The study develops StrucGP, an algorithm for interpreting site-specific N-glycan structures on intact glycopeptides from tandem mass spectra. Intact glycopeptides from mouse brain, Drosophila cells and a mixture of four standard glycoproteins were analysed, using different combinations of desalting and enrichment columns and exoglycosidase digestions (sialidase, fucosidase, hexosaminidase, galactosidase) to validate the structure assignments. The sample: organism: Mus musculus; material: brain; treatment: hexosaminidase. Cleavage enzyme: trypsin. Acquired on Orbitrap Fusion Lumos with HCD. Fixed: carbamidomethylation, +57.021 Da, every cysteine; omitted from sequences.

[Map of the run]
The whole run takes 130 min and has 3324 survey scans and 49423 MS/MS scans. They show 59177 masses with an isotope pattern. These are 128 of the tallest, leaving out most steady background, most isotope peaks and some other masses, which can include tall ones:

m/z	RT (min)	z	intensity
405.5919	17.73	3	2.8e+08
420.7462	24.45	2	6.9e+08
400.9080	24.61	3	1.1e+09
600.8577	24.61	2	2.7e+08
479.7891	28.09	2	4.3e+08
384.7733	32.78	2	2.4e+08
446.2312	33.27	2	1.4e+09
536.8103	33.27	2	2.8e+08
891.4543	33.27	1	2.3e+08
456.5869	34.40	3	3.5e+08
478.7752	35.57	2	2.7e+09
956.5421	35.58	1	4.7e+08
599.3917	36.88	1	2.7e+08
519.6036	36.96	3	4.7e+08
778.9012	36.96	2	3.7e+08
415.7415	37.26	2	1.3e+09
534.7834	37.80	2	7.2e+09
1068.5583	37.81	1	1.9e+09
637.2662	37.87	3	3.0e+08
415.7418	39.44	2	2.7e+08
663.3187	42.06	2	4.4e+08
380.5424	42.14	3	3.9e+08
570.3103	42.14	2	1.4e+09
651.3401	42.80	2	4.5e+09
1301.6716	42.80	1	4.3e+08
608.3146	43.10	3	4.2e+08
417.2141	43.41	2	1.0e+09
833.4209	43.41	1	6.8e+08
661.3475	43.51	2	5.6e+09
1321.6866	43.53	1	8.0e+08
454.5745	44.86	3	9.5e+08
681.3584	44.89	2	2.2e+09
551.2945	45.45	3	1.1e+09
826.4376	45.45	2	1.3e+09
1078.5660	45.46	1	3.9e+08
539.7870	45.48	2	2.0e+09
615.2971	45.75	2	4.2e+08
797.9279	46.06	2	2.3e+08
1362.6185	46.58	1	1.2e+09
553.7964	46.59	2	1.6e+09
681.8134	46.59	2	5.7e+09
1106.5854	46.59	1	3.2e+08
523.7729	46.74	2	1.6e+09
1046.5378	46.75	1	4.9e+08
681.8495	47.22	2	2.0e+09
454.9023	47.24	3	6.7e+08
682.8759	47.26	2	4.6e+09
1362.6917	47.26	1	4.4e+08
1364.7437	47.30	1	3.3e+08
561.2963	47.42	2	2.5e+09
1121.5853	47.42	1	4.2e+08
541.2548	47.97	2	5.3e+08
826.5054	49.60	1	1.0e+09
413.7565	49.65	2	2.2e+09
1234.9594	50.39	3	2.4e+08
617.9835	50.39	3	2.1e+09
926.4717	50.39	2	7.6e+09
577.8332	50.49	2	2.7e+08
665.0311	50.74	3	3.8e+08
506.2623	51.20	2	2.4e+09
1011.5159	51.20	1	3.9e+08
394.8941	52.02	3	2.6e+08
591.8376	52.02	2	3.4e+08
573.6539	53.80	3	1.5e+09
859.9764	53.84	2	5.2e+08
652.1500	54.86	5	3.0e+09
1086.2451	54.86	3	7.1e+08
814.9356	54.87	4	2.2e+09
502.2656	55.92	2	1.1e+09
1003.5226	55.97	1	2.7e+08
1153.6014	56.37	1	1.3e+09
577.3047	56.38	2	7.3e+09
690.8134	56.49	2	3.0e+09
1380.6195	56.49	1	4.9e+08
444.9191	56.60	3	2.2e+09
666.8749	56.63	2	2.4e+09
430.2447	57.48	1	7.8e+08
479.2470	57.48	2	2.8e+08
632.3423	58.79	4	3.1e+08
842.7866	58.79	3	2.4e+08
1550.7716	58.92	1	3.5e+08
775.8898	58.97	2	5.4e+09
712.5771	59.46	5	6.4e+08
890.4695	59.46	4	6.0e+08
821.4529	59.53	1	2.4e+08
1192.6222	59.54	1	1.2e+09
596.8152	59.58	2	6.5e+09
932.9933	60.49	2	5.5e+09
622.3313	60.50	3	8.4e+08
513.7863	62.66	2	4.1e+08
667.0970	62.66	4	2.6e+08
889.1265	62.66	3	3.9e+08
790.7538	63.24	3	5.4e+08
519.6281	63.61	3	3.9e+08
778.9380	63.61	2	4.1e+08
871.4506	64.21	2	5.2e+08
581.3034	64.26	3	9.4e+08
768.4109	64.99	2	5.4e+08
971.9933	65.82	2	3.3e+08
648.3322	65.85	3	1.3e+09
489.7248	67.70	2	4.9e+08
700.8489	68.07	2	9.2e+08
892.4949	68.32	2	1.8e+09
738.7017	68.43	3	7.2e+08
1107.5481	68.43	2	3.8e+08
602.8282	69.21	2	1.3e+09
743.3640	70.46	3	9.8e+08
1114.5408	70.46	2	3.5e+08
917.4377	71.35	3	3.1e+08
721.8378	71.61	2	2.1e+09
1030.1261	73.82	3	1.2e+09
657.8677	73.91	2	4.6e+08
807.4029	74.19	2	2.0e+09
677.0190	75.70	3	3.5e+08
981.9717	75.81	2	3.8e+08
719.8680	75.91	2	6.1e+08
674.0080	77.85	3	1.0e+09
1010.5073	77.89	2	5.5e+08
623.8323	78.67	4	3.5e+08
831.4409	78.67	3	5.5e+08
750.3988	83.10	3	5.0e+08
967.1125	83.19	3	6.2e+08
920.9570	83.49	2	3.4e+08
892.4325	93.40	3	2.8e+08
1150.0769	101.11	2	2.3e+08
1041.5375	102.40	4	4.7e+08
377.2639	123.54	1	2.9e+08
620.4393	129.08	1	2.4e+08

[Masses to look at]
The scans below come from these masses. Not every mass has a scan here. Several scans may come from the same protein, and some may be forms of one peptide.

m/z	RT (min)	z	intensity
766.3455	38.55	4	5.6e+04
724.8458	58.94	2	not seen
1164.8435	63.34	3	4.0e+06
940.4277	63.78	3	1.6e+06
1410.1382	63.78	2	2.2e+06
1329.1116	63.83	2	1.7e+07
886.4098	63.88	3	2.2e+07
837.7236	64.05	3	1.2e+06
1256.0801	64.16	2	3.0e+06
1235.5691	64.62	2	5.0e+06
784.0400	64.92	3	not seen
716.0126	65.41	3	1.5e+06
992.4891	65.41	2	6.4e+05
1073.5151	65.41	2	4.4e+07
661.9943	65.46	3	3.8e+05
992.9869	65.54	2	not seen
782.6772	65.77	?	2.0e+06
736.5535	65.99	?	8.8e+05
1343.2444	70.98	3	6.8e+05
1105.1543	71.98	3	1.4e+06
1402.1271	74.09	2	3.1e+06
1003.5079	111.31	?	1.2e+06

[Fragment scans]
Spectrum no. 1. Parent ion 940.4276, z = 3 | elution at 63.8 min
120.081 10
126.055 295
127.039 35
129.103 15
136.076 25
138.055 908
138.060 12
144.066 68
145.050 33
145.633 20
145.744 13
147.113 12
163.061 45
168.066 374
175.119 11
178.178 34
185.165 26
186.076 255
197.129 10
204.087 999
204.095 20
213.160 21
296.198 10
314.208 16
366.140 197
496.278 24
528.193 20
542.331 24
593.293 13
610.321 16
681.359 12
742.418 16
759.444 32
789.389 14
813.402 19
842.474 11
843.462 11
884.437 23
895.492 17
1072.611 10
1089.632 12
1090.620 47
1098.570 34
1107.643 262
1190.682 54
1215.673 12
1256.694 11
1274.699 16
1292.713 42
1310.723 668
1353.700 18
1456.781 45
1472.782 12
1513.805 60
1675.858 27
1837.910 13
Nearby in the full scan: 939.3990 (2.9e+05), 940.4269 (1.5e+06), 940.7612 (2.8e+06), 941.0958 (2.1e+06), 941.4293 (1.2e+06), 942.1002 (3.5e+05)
Fragment ions:
ion	m/z
y1	147.11
y4	496.28
y5	610.32
y6	681.36
y8	895.49
b2	213.16
b3	314.21
b7	759.44
y1-18	129.10
y5-17	593.29
b3-18	296.20
b7-17	742.42
b8-18	842.47
b8-17	843.46
a2	185.17
oxonium HexNAc fragment	138.06
oxonium HexNAc fragment	144.07
oxonium HexNAc-2H2O	168.07
oxonium HexNAc-H2O	186.08
oxonium HexNAc	204.09
oxonium HexHexNAc	366.14
oxonium Hex2HexNAc	528.19
Y0	1107.64
Y1	1310.72
Y1+Fuc	1456.78
Y2	1513.81
Y3	1675.86
Y4	1837.91
imm. F	120.08
Leading candidate: VLTLANFTTK carrying about 1712 Da of N-glycan of unsettled composition (90%)
Protein: Thy-1 membrane glycoprotein (Thy1, P01831)

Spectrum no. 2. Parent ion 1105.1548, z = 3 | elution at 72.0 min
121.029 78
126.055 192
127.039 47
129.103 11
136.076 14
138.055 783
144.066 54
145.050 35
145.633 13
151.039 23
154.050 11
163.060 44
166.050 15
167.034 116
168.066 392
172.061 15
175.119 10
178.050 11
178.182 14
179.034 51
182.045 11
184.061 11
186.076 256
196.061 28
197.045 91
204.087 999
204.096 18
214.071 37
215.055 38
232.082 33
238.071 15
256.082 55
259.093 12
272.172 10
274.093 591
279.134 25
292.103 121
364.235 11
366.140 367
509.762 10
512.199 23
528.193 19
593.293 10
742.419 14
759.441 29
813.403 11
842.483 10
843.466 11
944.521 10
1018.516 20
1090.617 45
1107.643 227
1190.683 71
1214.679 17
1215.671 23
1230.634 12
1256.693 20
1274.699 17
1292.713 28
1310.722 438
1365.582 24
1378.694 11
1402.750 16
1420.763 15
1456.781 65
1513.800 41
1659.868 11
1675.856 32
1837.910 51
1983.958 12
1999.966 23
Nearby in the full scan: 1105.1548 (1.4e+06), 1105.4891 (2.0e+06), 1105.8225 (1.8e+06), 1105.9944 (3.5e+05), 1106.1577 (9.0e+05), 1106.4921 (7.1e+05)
Fragment ions: -
Leading candidate: unidentified

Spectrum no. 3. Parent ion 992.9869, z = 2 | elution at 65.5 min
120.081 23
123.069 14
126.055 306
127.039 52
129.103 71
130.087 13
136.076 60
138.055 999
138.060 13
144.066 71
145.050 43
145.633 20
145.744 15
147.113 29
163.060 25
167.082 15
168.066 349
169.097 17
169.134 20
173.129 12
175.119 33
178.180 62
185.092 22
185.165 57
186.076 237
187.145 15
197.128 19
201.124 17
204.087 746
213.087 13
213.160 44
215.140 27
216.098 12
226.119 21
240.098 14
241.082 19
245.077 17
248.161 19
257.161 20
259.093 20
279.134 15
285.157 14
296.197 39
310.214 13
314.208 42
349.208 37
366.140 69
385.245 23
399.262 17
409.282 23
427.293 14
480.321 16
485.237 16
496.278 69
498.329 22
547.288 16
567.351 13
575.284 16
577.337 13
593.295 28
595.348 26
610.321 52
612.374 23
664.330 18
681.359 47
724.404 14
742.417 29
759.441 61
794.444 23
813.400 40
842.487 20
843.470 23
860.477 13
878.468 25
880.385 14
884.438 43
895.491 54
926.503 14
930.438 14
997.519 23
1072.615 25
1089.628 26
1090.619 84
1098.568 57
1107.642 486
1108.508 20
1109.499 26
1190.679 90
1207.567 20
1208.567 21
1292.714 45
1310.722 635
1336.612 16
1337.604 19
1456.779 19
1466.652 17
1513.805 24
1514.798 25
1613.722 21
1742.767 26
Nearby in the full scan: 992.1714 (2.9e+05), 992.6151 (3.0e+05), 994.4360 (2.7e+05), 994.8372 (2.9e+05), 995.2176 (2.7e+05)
Fragment ions:
ion	m/z
y1	147.11
y2	248.16
y3	349.21
y4	496.28
y5	610.32
y6	681.36
y7	794.44
y8	895.49
b2	213.16
b3	314.21
b4	427.29
b5	498.33
b6	612.37
b7	759.44
y1-18	129.10
y1-17	130.09
y5-17	593.30
y6-17	664.33
y8-17	878.47
b3-18	296.20
b4-18	409.28
b5-18	480.32
b6-17	595.35
b7-17	742.42
b8-17	843.47
a2	185.17
oxonium HexNAc fragment	138.06
oxonium HexNAc fragment	144.07
oxonium HexNAc-2H2O	168.07
oxonium HexNAc-H2O	186.08
oxonium HexNAc	204.09
oxonium HexHexNAc	366.14
Y0	1107.64
Y1	1310.72
Y1+Fuc	1456.78
Y2	1513.81
internal LT-28	187.15
internal LT-18	197.13
internal LT	215.14
internal LTLA	399.26
imm. F	120.08
Y2 isotope	1514.80
Leading candidate: VLTLAN(HexNAc2Hex2Fuc1)FTTK isolated at M+1 (90%)
Protein: Thy-1 membrane glycoprotein (Thy1, P01831)

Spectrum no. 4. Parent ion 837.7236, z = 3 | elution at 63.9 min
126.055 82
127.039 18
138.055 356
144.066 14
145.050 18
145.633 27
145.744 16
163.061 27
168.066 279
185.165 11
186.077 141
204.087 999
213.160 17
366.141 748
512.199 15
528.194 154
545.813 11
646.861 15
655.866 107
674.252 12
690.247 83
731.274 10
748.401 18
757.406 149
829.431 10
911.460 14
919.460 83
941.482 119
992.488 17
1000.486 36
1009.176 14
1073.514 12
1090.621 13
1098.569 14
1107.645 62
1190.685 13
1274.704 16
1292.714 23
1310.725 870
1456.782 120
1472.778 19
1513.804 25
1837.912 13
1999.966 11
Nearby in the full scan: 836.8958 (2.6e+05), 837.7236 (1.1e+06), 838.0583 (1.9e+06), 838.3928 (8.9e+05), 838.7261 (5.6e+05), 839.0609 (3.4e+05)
Fragment ions: -
Leading candidate: unidentified

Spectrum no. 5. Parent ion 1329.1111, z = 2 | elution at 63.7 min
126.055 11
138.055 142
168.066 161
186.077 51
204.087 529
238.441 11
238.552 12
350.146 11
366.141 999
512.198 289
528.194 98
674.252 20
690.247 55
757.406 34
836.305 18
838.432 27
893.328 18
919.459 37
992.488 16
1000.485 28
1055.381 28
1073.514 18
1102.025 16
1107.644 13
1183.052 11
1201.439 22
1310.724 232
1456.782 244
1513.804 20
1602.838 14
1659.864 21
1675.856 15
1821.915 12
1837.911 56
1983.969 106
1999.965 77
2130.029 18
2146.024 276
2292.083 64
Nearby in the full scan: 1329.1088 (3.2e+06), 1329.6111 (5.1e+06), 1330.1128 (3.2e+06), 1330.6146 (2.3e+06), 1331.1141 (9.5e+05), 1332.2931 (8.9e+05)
Fragment ions: -
Leading candidate: unknown

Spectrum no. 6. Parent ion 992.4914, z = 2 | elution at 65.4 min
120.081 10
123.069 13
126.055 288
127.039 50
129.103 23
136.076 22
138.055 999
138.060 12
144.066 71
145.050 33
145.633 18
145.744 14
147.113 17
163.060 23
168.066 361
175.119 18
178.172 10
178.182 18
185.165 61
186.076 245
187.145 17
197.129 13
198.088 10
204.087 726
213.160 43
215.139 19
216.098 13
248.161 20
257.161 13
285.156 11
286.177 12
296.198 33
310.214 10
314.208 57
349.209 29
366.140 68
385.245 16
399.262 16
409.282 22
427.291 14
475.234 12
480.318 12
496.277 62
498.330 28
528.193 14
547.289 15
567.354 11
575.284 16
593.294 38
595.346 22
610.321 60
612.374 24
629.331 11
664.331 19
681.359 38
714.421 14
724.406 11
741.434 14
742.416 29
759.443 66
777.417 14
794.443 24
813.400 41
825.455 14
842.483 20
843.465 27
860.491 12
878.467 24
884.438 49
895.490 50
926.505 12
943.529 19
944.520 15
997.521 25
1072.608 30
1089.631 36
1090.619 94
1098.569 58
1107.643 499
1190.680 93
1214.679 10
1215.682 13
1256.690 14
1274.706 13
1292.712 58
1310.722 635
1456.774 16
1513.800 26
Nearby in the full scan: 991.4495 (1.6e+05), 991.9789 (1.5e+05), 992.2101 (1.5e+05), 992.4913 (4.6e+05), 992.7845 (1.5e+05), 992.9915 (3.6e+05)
Fragment ions:
ion	m/z
y1	147.11
y2	248.16
y3	349.21
y4	496.28
y5	610.32
y6	681.36
y7	794.44
y8	895.49
b2	213.16
b3	314.21
b4	427.29
b5	498.33
b6	612.37
b7	759.44
b8	860.49
y1-18	129.10
y5-17	593.29
y6-17	664.33
y7-17	777.42
y8-17	878.47
b3-18	296.20
b4-18	409.28
b5-18	480.32
b6-17	595.35
b7-18	741.43
b7-17	742.42
b8-18	842.48
b8-17	843.47
b9-18	943.53
a2	185.17
oxonium HexNAc fragment	138.06
oxonium HexNAc fragment	144.07
oxonium HexNAc-2H2O	168.07
oxonium HexNAc-H2O	186.08
oxonium HexNAc	204.09
oxonium HexHexNAc	366.14
oxonium Hex2HexNAc	528.19
Y0	1107.64
Y1	1310.72
Y1+Fuc	1456.77
Y2	1513.80
internal LT-28	187.15
internal LT-18	197.13
internal LT	215.14
internal TLA	286.18
internal LTLA	399.26
imm. F	120.08
Leading candidate: VLTLAN(HexNAc2Hex2Fuc1)FTTK (90%)
Protein: Thy-1 membrane glycoprotein (Thy1, P01831)

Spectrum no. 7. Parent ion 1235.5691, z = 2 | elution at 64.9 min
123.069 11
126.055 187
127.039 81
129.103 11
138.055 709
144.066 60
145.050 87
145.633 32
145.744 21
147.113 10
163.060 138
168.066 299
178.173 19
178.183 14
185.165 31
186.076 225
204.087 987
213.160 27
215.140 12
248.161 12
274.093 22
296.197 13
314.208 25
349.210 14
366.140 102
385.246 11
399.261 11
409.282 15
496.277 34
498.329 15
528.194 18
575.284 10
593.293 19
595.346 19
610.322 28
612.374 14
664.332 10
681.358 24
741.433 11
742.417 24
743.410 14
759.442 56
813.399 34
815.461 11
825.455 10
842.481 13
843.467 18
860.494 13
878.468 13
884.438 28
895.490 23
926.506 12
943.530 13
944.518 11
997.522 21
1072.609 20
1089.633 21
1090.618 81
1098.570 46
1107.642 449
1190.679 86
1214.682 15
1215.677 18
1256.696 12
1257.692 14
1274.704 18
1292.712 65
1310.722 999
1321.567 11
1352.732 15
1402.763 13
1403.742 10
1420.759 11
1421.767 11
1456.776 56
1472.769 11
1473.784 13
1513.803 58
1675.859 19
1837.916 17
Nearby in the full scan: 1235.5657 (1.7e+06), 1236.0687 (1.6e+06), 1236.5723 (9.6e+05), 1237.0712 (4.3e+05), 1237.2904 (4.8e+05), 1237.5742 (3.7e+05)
Fragment ions:
ion	m/z
y1	147.11
y2	248.16
y3	349.21
y4	496.28
y5	610.32
y6	681.36
y8	895.49
b2	213.16
b3	314.21
b5	498.33
b6	612.37
b7	759.44
b8	860.49
y1-18	129.10
y5-17	593.29
y6-17	664.33
y8-17	878.47
b3-18	296.20
b4-18	409.28
b6-17	595.35
b7-18	741.43
b7-17	742.42
b8-18	842.48
b8-17	843.47
b9-18	943.53
b9-17	944.52
a2	185.17
oxonium HexNAc fragment	138.06
oxonium HexNAc fragment	144.07
oxonium HexNAc-2H2O	168.07
oxonium HexNAc-H2O	186.08
oxonium HexNAc	204.09
oxonium HexHexNAc	366.14
oxonium Hex2HexNAc	528.19
Y0	1107.64
Y1	1310.72
Y1+Fuc	1456.78
Y2	1513.80
Y3	1675.86
Y4	1837.92
internal LT	215.14
internal LTLA	399.26
Leading candidate: VLTLAN(HexNAc2Hex5Fuc1)FTTK (90%)
Protein: Thy-1 membrane glycoprotein (Thy1, P01831)

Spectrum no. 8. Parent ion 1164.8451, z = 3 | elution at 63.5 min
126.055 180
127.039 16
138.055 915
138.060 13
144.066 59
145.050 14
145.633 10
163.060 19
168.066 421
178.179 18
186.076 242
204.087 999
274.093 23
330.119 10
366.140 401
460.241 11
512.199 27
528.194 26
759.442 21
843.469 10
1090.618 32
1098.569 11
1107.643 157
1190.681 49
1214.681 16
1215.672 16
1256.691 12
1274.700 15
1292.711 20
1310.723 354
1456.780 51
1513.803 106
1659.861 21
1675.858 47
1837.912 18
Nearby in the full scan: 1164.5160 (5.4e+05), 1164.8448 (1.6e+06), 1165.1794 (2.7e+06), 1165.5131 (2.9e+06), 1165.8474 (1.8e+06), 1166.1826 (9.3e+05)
Fragment ions: -
Leading candidate: unidentified

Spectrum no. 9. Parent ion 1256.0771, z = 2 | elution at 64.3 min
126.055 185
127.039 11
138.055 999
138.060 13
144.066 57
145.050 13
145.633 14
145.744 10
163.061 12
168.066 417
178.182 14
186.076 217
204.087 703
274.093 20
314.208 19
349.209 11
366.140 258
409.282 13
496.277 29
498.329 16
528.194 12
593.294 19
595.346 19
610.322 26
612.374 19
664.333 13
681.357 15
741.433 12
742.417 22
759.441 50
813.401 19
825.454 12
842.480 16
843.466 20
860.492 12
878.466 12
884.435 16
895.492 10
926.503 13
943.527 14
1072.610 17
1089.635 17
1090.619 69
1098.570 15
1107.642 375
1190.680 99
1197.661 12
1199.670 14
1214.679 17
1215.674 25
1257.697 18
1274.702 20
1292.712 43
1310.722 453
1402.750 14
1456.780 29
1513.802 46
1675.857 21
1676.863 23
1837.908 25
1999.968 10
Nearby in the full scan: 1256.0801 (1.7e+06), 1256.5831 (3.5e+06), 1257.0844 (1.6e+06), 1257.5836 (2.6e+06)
Fragment ions:
ion	m/z
y3	349.21
y4	496.28
y5	610.32
y6	681.36
y8	895.49
b3	314.21
b5	498.33
b6	612.37
b7	759.44
b8	860.49
y5-17	593.29
y6-17	664.33
y8-17	878.47
b4-18	409.28
b6-17	595.35
b7-18	741.43
b7-17	742.42
b8-18	842.48
b8-17	843.47
b9-18	943.53
oxonium HexNAc fragment	138.06
oxonium HexNAc fragment	144.07
oxonium HexNAc-2H2O	168.07
oxonium HexNAc-H2O	186.08
oxonium HexNAc	204.09
oxonium HexHexNAc	366.14
oxonium Hex2HexNAc	528.19
Y0	1107.64
Y1	1310.72
Y1+Fuc	1456.78
Y2	1513.80
Y3	1675.86
Y4	1837.91
Y5	1999.97
Y3 isotope	1676.86
Leading candidate: VLTLAN(HexNAc3Hex4Fuc1)FTTK (90%)
Protein: Thy-1 membrane glycoprotein (Thy1, P01831)

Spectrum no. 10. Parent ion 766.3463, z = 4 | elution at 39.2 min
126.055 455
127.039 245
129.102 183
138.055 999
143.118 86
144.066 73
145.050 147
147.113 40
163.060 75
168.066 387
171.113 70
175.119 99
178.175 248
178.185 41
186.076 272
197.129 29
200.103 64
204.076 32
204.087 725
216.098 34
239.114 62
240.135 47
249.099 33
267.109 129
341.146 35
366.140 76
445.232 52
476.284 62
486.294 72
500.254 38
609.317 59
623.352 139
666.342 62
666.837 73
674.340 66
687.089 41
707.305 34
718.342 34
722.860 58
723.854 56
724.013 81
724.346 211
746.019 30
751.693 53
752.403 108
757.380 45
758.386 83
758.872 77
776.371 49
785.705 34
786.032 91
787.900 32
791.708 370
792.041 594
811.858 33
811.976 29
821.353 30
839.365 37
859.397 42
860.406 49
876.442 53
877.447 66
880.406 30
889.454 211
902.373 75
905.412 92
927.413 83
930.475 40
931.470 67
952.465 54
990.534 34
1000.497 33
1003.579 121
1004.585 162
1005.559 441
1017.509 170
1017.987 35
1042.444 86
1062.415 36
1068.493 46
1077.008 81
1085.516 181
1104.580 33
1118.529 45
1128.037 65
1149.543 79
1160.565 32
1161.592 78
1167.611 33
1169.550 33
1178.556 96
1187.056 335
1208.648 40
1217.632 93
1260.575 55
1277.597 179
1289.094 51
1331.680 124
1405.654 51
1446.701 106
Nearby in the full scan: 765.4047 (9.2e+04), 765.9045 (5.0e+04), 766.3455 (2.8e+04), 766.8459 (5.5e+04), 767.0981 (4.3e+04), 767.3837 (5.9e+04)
Fragment ions:
ion	m/z
y1	175.12
y4	476.28
y5	623.35
y6	752.40
y7	889.45
y7(2+)	445.23
y8	1017.51
y10	1217.63
y10(2+)	609.32
y11	1331.68
y11(2+)	666.34
y12	1446.70
y12(2+)	723.85
y13(2+)	787.90
y16(2+)	952.47
b2	267.11
b6	724.35
b7	839.37
y8-17	1000.50
y8-18(2+)	500.25
b2-18	249.10
b6-17	707.31
b7-18	821.35
a2	239.11
oxonium HexNAc fragment	138.06
oxonium HexNAc fragment	144.07
oxonium HexNAc-2H2O	168.07
oxonium HexNAc-H2O	186.08
oxonium HexNAc	204.09
oxonium HexHexNAc	366.14
Y0(3+)	724.01
Y1(3+)	791.71
Y2(3+)	859.40
Y0(2+)	1085.52
Y1(2+)	1187.06
internal NT	216.10
y11(2+) isotope	666.84
Y1(3+) isotope	792.04
Leading candidate: HEN(HexNAc2Hex3)NTKDNSIQHEFSLTR (90%)
Protein: Thy-1 membrane glycoprotein (Thy1, P01831)

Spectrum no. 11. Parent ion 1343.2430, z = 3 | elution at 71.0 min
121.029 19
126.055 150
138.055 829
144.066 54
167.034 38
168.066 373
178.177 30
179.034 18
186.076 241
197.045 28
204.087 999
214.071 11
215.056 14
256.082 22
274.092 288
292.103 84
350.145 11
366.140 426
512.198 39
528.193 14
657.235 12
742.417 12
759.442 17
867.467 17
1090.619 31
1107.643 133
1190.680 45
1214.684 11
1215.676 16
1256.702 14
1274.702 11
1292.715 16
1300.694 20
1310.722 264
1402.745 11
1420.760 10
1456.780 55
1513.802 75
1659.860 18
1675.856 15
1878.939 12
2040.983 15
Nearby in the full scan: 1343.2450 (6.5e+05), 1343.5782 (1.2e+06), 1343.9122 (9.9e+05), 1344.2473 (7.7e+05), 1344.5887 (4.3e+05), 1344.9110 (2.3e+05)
Fragment ions: -
Leading candidate: no reliable match

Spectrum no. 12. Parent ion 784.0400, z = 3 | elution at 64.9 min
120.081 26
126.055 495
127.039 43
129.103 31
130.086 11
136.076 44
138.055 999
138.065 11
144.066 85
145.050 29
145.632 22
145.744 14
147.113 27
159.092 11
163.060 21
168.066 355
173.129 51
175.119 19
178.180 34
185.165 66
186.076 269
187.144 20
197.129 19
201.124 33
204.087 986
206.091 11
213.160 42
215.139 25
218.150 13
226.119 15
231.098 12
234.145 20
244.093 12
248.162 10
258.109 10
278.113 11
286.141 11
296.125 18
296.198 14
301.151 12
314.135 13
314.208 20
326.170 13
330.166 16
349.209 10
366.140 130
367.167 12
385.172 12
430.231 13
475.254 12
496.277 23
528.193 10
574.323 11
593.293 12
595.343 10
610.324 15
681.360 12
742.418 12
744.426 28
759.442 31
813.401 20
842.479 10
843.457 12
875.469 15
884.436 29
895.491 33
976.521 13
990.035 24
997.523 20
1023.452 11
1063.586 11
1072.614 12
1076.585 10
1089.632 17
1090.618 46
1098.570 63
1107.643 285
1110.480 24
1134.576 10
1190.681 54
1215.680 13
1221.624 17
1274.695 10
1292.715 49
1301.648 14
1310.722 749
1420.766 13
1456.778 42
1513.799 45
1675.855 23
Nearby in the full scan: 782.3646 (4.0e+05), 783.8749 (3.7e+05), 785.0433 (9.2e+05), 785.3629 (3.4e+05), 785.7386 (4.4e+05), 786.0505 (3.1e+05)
Fragment ions:
ion	m/z
y1	147.11
y2	248.16
y3	349.21
y4	496.28
y5	610.32
y6	681.36
y8	895.49
b2	213.16
b3	314.21
b7	759.44
y1-18	129.10
y1-17	130.09
y5-17	593.29
b3-18	296.20
b6-17	595.34
b7-17	742.42
b8-18	842.48
b8-17	843.46
a2	185.17
oxonium HexNAc fragment	138.06
oxonium HexNAc fragment	144.07
oxonium HexNAc-2H2O	168.07
oxonium HexNAc-H2O	186.08
oxonium HexNAc	204.09
oxonium HexHexNAc	366.14
oxonium Hex2HexNAc	528.19
Y0	1107.64
Y1	1310.72
Y1+Fuc	1456.78
Y2	1513.80
Y3	1675.86
internal LT-28	187.14
internal LT-18	197.13
internal LT	215.14
imm. F	120.08
Leading candidate: VLTLAN(HexNAc3Hex3Fuc1)FTTK isolated at M+1 (90%)
Protein: Thy-1 membrane glycoprotein (Thy1, P01831)

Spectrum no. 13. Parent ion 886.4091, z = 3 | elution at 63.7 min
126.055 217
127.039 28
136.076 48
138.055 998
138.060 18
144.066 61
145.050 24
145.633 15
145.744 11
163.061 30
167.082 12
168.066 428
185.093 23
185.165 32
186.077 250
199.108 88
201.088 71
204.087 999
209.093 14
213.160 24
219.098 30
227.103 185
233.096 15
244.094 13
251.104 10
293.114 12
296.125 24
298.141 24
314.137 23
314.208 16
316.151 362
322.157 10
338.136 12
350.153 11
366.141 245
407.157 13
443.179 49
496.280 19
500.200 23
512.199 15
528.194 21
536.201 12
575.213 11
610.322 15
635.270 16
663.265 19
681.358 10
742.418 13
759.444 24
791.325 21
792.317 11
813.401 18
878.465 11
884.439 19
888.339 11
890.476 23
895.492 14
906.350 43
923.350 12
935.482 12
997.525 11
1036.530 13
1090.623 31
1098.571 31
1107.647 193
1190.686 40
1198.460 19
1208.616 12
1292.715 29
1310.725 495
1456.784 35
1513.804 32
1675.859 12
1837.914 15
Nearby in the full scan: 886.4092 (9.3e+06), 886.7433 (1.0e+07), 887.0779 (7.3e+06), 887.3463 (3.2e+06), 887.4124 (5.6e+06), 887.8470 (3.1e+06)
Fragment ions:
ion	m/z
y4	496.28
y5	610.32
y6	681.36
y8	895.49
b2	213.16
b3	314.21
b7	759.44
y8-17	878.47
b7-17	742.42
a2	185.17
oxonium HexNAc fragment	138.06
oxonium HexNAc fragment	144.07
oxonium HexNAc-2H2O	168.07
oxonium HexNAc-H2O	186.08
oxonium HexNAc	204.09
oxonium HexHexNAc	366.14
oxonium HexHexNAcFuc	512.20
oxonium Hex2HexNAc	528.19
Y0	1107.65
Y1	1310.73
Y1+Fuc	1456.78
Y2	1513.80
Y3	1675.86
Y4	1837.91
Leading candidate: VLTLANFTTK with an N-glycan of about 1550 Da, composition not settled (90%)
Protein: Thy-1 membrane glycoprotein (Thy1, P01831)

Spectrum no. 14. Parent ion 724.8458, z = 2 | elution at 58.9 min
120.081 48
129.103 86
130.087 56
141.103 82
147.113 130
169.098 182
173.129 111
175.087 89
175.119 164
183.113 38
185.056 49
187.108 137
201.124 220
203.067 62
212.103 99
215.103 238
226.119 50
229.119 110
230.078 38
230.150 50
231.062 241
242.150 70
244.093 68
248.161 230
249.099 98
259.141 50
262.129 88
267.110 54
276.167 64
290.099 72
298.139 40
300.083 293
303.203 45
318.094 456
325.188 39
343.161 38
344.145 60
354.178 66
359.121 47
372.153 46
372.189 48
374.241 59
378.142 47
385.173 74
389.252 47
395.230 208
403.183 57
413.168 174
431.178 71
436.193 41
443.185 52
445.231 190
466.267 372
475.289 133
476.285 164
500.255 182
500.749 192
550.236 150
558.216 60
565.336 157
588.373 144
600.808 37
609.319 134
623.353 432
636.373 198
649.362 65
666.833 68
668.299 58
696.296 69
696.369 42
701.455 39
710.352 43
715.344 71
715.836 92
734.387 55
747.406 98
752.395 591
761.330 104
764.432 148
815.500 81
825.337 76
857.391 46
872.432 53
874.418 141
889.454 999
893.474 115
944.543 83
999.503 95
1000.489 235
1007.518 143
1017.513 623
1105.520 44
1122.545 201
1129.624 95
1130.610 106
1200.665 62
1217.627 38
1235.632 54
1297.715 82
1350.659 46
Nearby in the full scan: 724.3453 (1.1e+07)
Fragment ions:
ion	m/z
y1	175.12
y2	276.17
y3	389.25
y4	476.29
y5	623.35
y6	752.40
y7	889.45
y7(2+)	445.23
y8	1017.51
y10	1217.63
y10(2+)	609.32
y11(2+)	666.83
b2	231.06
b3	318.09
b4	431.18
b6	696.30
b7	825.34
y2-17	259.14
y6-18	734.39
y7-17	872.43
y8-18	999.50
y8-17	1000.49
y8-18(2+)	500.26
y8-17(2+)	500.75
y10-17(2+)	600.81
b3-18	300.08
a2	203.07
a3	290.10
a4	403.18
a6	668.30
parent-18(2+)	715.34
parent-17(2+)	715.84
internal SI-28	173.13
internal SI-18	183.11
internal SI	201.12
internal IQ	242.15
internal HE-18	249.10
internal HE	267.11
imm. F	120.08
Leading candidate: DN(deam)SIQHEFSLTR isolated at M+1 (90%)
Protein: Thy-1 membrane glycoprotein (Thy1, P01831)

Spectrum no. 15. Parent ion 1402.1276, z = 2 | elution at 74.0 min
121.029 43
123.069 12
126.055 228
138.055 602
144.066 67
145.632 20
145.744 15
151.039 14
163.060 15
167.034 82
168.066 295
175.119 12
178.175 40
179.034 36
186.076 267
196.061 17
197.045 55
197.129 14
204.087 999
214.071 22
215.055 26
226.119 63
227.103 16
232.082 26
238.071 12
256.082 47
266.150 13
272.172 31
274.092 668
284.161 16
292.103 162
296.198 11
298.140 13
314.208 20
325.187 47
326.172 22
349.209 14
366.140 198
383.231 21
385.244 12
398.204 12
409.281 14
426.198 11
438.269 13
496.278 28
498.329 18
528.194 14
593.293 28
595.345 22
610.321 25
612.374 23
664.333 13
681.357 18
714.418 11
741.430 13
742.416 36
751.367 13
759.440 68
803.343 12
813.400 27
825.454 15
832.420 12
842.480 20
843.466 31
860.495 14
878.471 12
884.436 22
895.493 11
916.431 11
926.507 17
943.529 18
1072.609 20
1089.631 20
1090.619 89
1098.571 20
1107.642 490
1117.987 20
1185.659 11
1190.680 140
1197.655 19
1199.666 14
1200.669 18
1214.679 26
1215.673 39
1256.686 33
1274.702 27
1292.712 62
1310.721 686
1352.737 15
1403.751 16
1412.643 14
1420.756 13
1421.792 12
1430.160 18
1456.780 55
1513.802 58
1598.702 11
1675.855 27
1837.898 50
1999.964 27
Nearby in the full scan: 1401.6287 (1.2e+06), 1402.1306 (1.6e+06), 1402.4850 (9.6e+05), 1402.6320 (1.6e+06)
Fragment ions:
ion	m/z
y3	349.21
y4	496.28
y5	610.32
y6	681.36
y8	895.49
b3	314.21
b5	498.33
b6	612.37
b7	759.44
b8	860.50
y5-17	593.29
y6-17	664.33
y8-17	878.47
b3-18	296.20
b4-18	409.28
b6-17	595.35
b7-18	741.43
b7-17	742.42
b8-18	842.48
b8-17	843.47
b9-18	943.53
oxonium HexNAc fragment	138.06
oxonium HexNAc fragment	144.07
oxonium HexNAc-2H2O	168.07
oxonium HexNAc-H2O	186.08
oxonium HexNAc	204.09
oxonium NeuAc-H2O	274.09
oxonium NeuAc	292.10
oxonium HexHexNAc	366.14
oxonium Hex2HexNAc	528.19
Y0	1107.64
Y1	1310.72
Y1+Fuc	1456.78
Y2	1513.80
Y3	1675.86
Y4	1837.90
Y5	1999.96
Leading candidate: VLTLAN(HexNAc3Hex4Fuc1NeuAc1)FTTK isolated at M+1 (90%)
Protein: Thy-1 membrane glycoprotein (Thy1, P01831)

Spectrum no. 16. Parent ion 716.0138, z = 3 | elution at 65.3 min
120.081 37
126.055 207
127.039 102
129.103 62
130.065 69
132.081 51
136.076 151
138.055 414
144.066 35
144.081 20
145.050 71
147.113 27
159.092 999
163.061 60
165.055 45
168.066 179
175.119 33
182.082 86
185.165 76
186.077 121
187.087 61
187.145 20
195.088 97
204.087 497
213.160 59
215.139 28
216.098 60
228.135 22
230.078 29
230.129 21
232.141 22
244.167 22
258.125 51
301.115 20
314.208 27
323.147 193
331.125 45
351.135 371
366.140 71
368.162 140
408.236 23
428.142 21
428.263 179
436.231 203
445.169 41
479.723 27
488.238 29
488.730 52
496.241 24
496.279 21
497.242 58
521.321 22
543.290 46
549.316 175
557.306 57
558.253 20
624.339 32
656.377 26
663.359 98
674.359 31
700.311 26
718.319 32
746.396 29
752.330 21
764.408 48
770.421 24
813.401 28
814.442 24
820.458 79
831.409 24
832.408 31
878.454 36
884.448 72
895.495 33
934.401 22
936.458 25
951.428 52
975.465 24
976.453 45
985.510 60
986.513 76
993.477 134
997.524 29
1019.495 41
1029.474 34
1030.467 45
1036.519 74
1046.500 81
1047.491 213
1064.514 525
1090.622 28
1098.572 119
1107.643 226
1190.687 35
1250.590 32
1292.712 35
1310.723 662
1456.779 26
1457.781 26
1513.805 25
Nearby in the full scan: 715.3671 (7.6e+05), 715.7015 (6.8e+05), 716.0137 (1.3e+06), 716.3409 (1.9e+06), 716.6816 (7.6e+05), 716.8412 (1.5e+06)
Fragment ions:
ion	m/z
y1	147.11
y4	496.28
y8	895.50
b2	213.16
b3	314.21
y1-18	129.10
a2	185.17
oxonium HexNAc fragment	138.06
oxonium HexNAc fragment	144.07
oxonium HexNAc-2H2O	168.07
oxonium HexNAc-H2O	186.08
oxonium HexNAc	204.09
oxonium HexHexNAc	366.14
Y0	1107.64
Y1	1310.72
Y1+Fuc	1456.78
Y2	1513.81
imm. F	120.08
Y1+Fuc isotope	1457.78
Leading candidate: VLTLAN(HexNAc2Hex3Fuc1)FTTK (90%)
Protein: Thy-1 membrane glycoprotein (Thy1, P01831)

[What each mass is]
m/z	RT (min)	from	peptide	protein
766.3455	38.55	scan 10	HEN(HexNAc2Hex3)NTKDNSIQHEFSLTR	Thy1
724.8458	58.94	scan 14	DN(deam)SIQHEFSLTR isolated at M+1	Thy1
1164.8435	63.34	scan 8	unknown	-
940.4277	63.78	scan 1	VLTLANFTTK, glycosylated (about 1712 Da of glycan, composition uncertain)	Thy1
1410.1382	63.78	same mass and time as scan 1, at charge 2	VLTLANFTTK, glycosylated (about 1712 Da of glycan, composition uncertain)	Thy1
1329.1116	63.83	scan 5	unknown	-
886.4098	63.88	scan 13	VLTLANFTTK, glycosylated (about 1550 Da of glycan, composition uncertain)	Thy1
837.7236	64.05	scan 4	unknown	-
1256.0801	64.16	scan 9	VLTLAN(HexNAc3Hex4Fuc1)FTTK	Thy1
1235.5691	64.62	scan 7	VLTLAN(HexNAc2Hex5Fuc1)FTTK	Thy1
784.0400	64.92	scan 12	VLTLAN(HexNAc3Hex3Fuc1)FTTK isolated at M+1	Thy1
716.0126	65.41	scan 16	VLTLAN(HexNAc2Hex3Fuc1)FTTK	Thy1
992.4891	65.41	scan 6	VLTLAN(HexNAc2Hex2Fuc1)FTTK	Thy1
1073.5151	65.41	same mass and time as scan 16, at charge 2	VLTLAN(HexNAc2Hex3Fuc1)FTTK	Thy1
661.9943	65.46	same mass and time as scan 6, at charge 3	VLTLAN(HexNAc2Hex2Fuc1)FTTK	Thy1
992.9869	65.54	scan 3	VLTLAN(HexNAc2Hex2Fuc1)FTTK isolated at M+1	Thy1
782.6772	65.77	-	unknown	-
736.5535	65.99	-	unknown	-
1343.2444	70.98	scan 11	unknown	-
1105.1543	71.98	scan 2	unknown	-
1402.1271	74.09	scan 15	VLTLAN(HexNAc3Hex4Fuc1NeuAc1)FTTK isolated at M+1	Thy1
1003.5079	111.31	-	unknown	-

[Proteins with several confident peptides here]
- Scans 1, 3, 6, 7, 9, 10, 12, 13, 14, 15 and 16: 3 peptides of Thy-1 membrane glycoprotein (Thy1, P01831). These scans cover residues 40-57 and 89-98 of its 162 residues.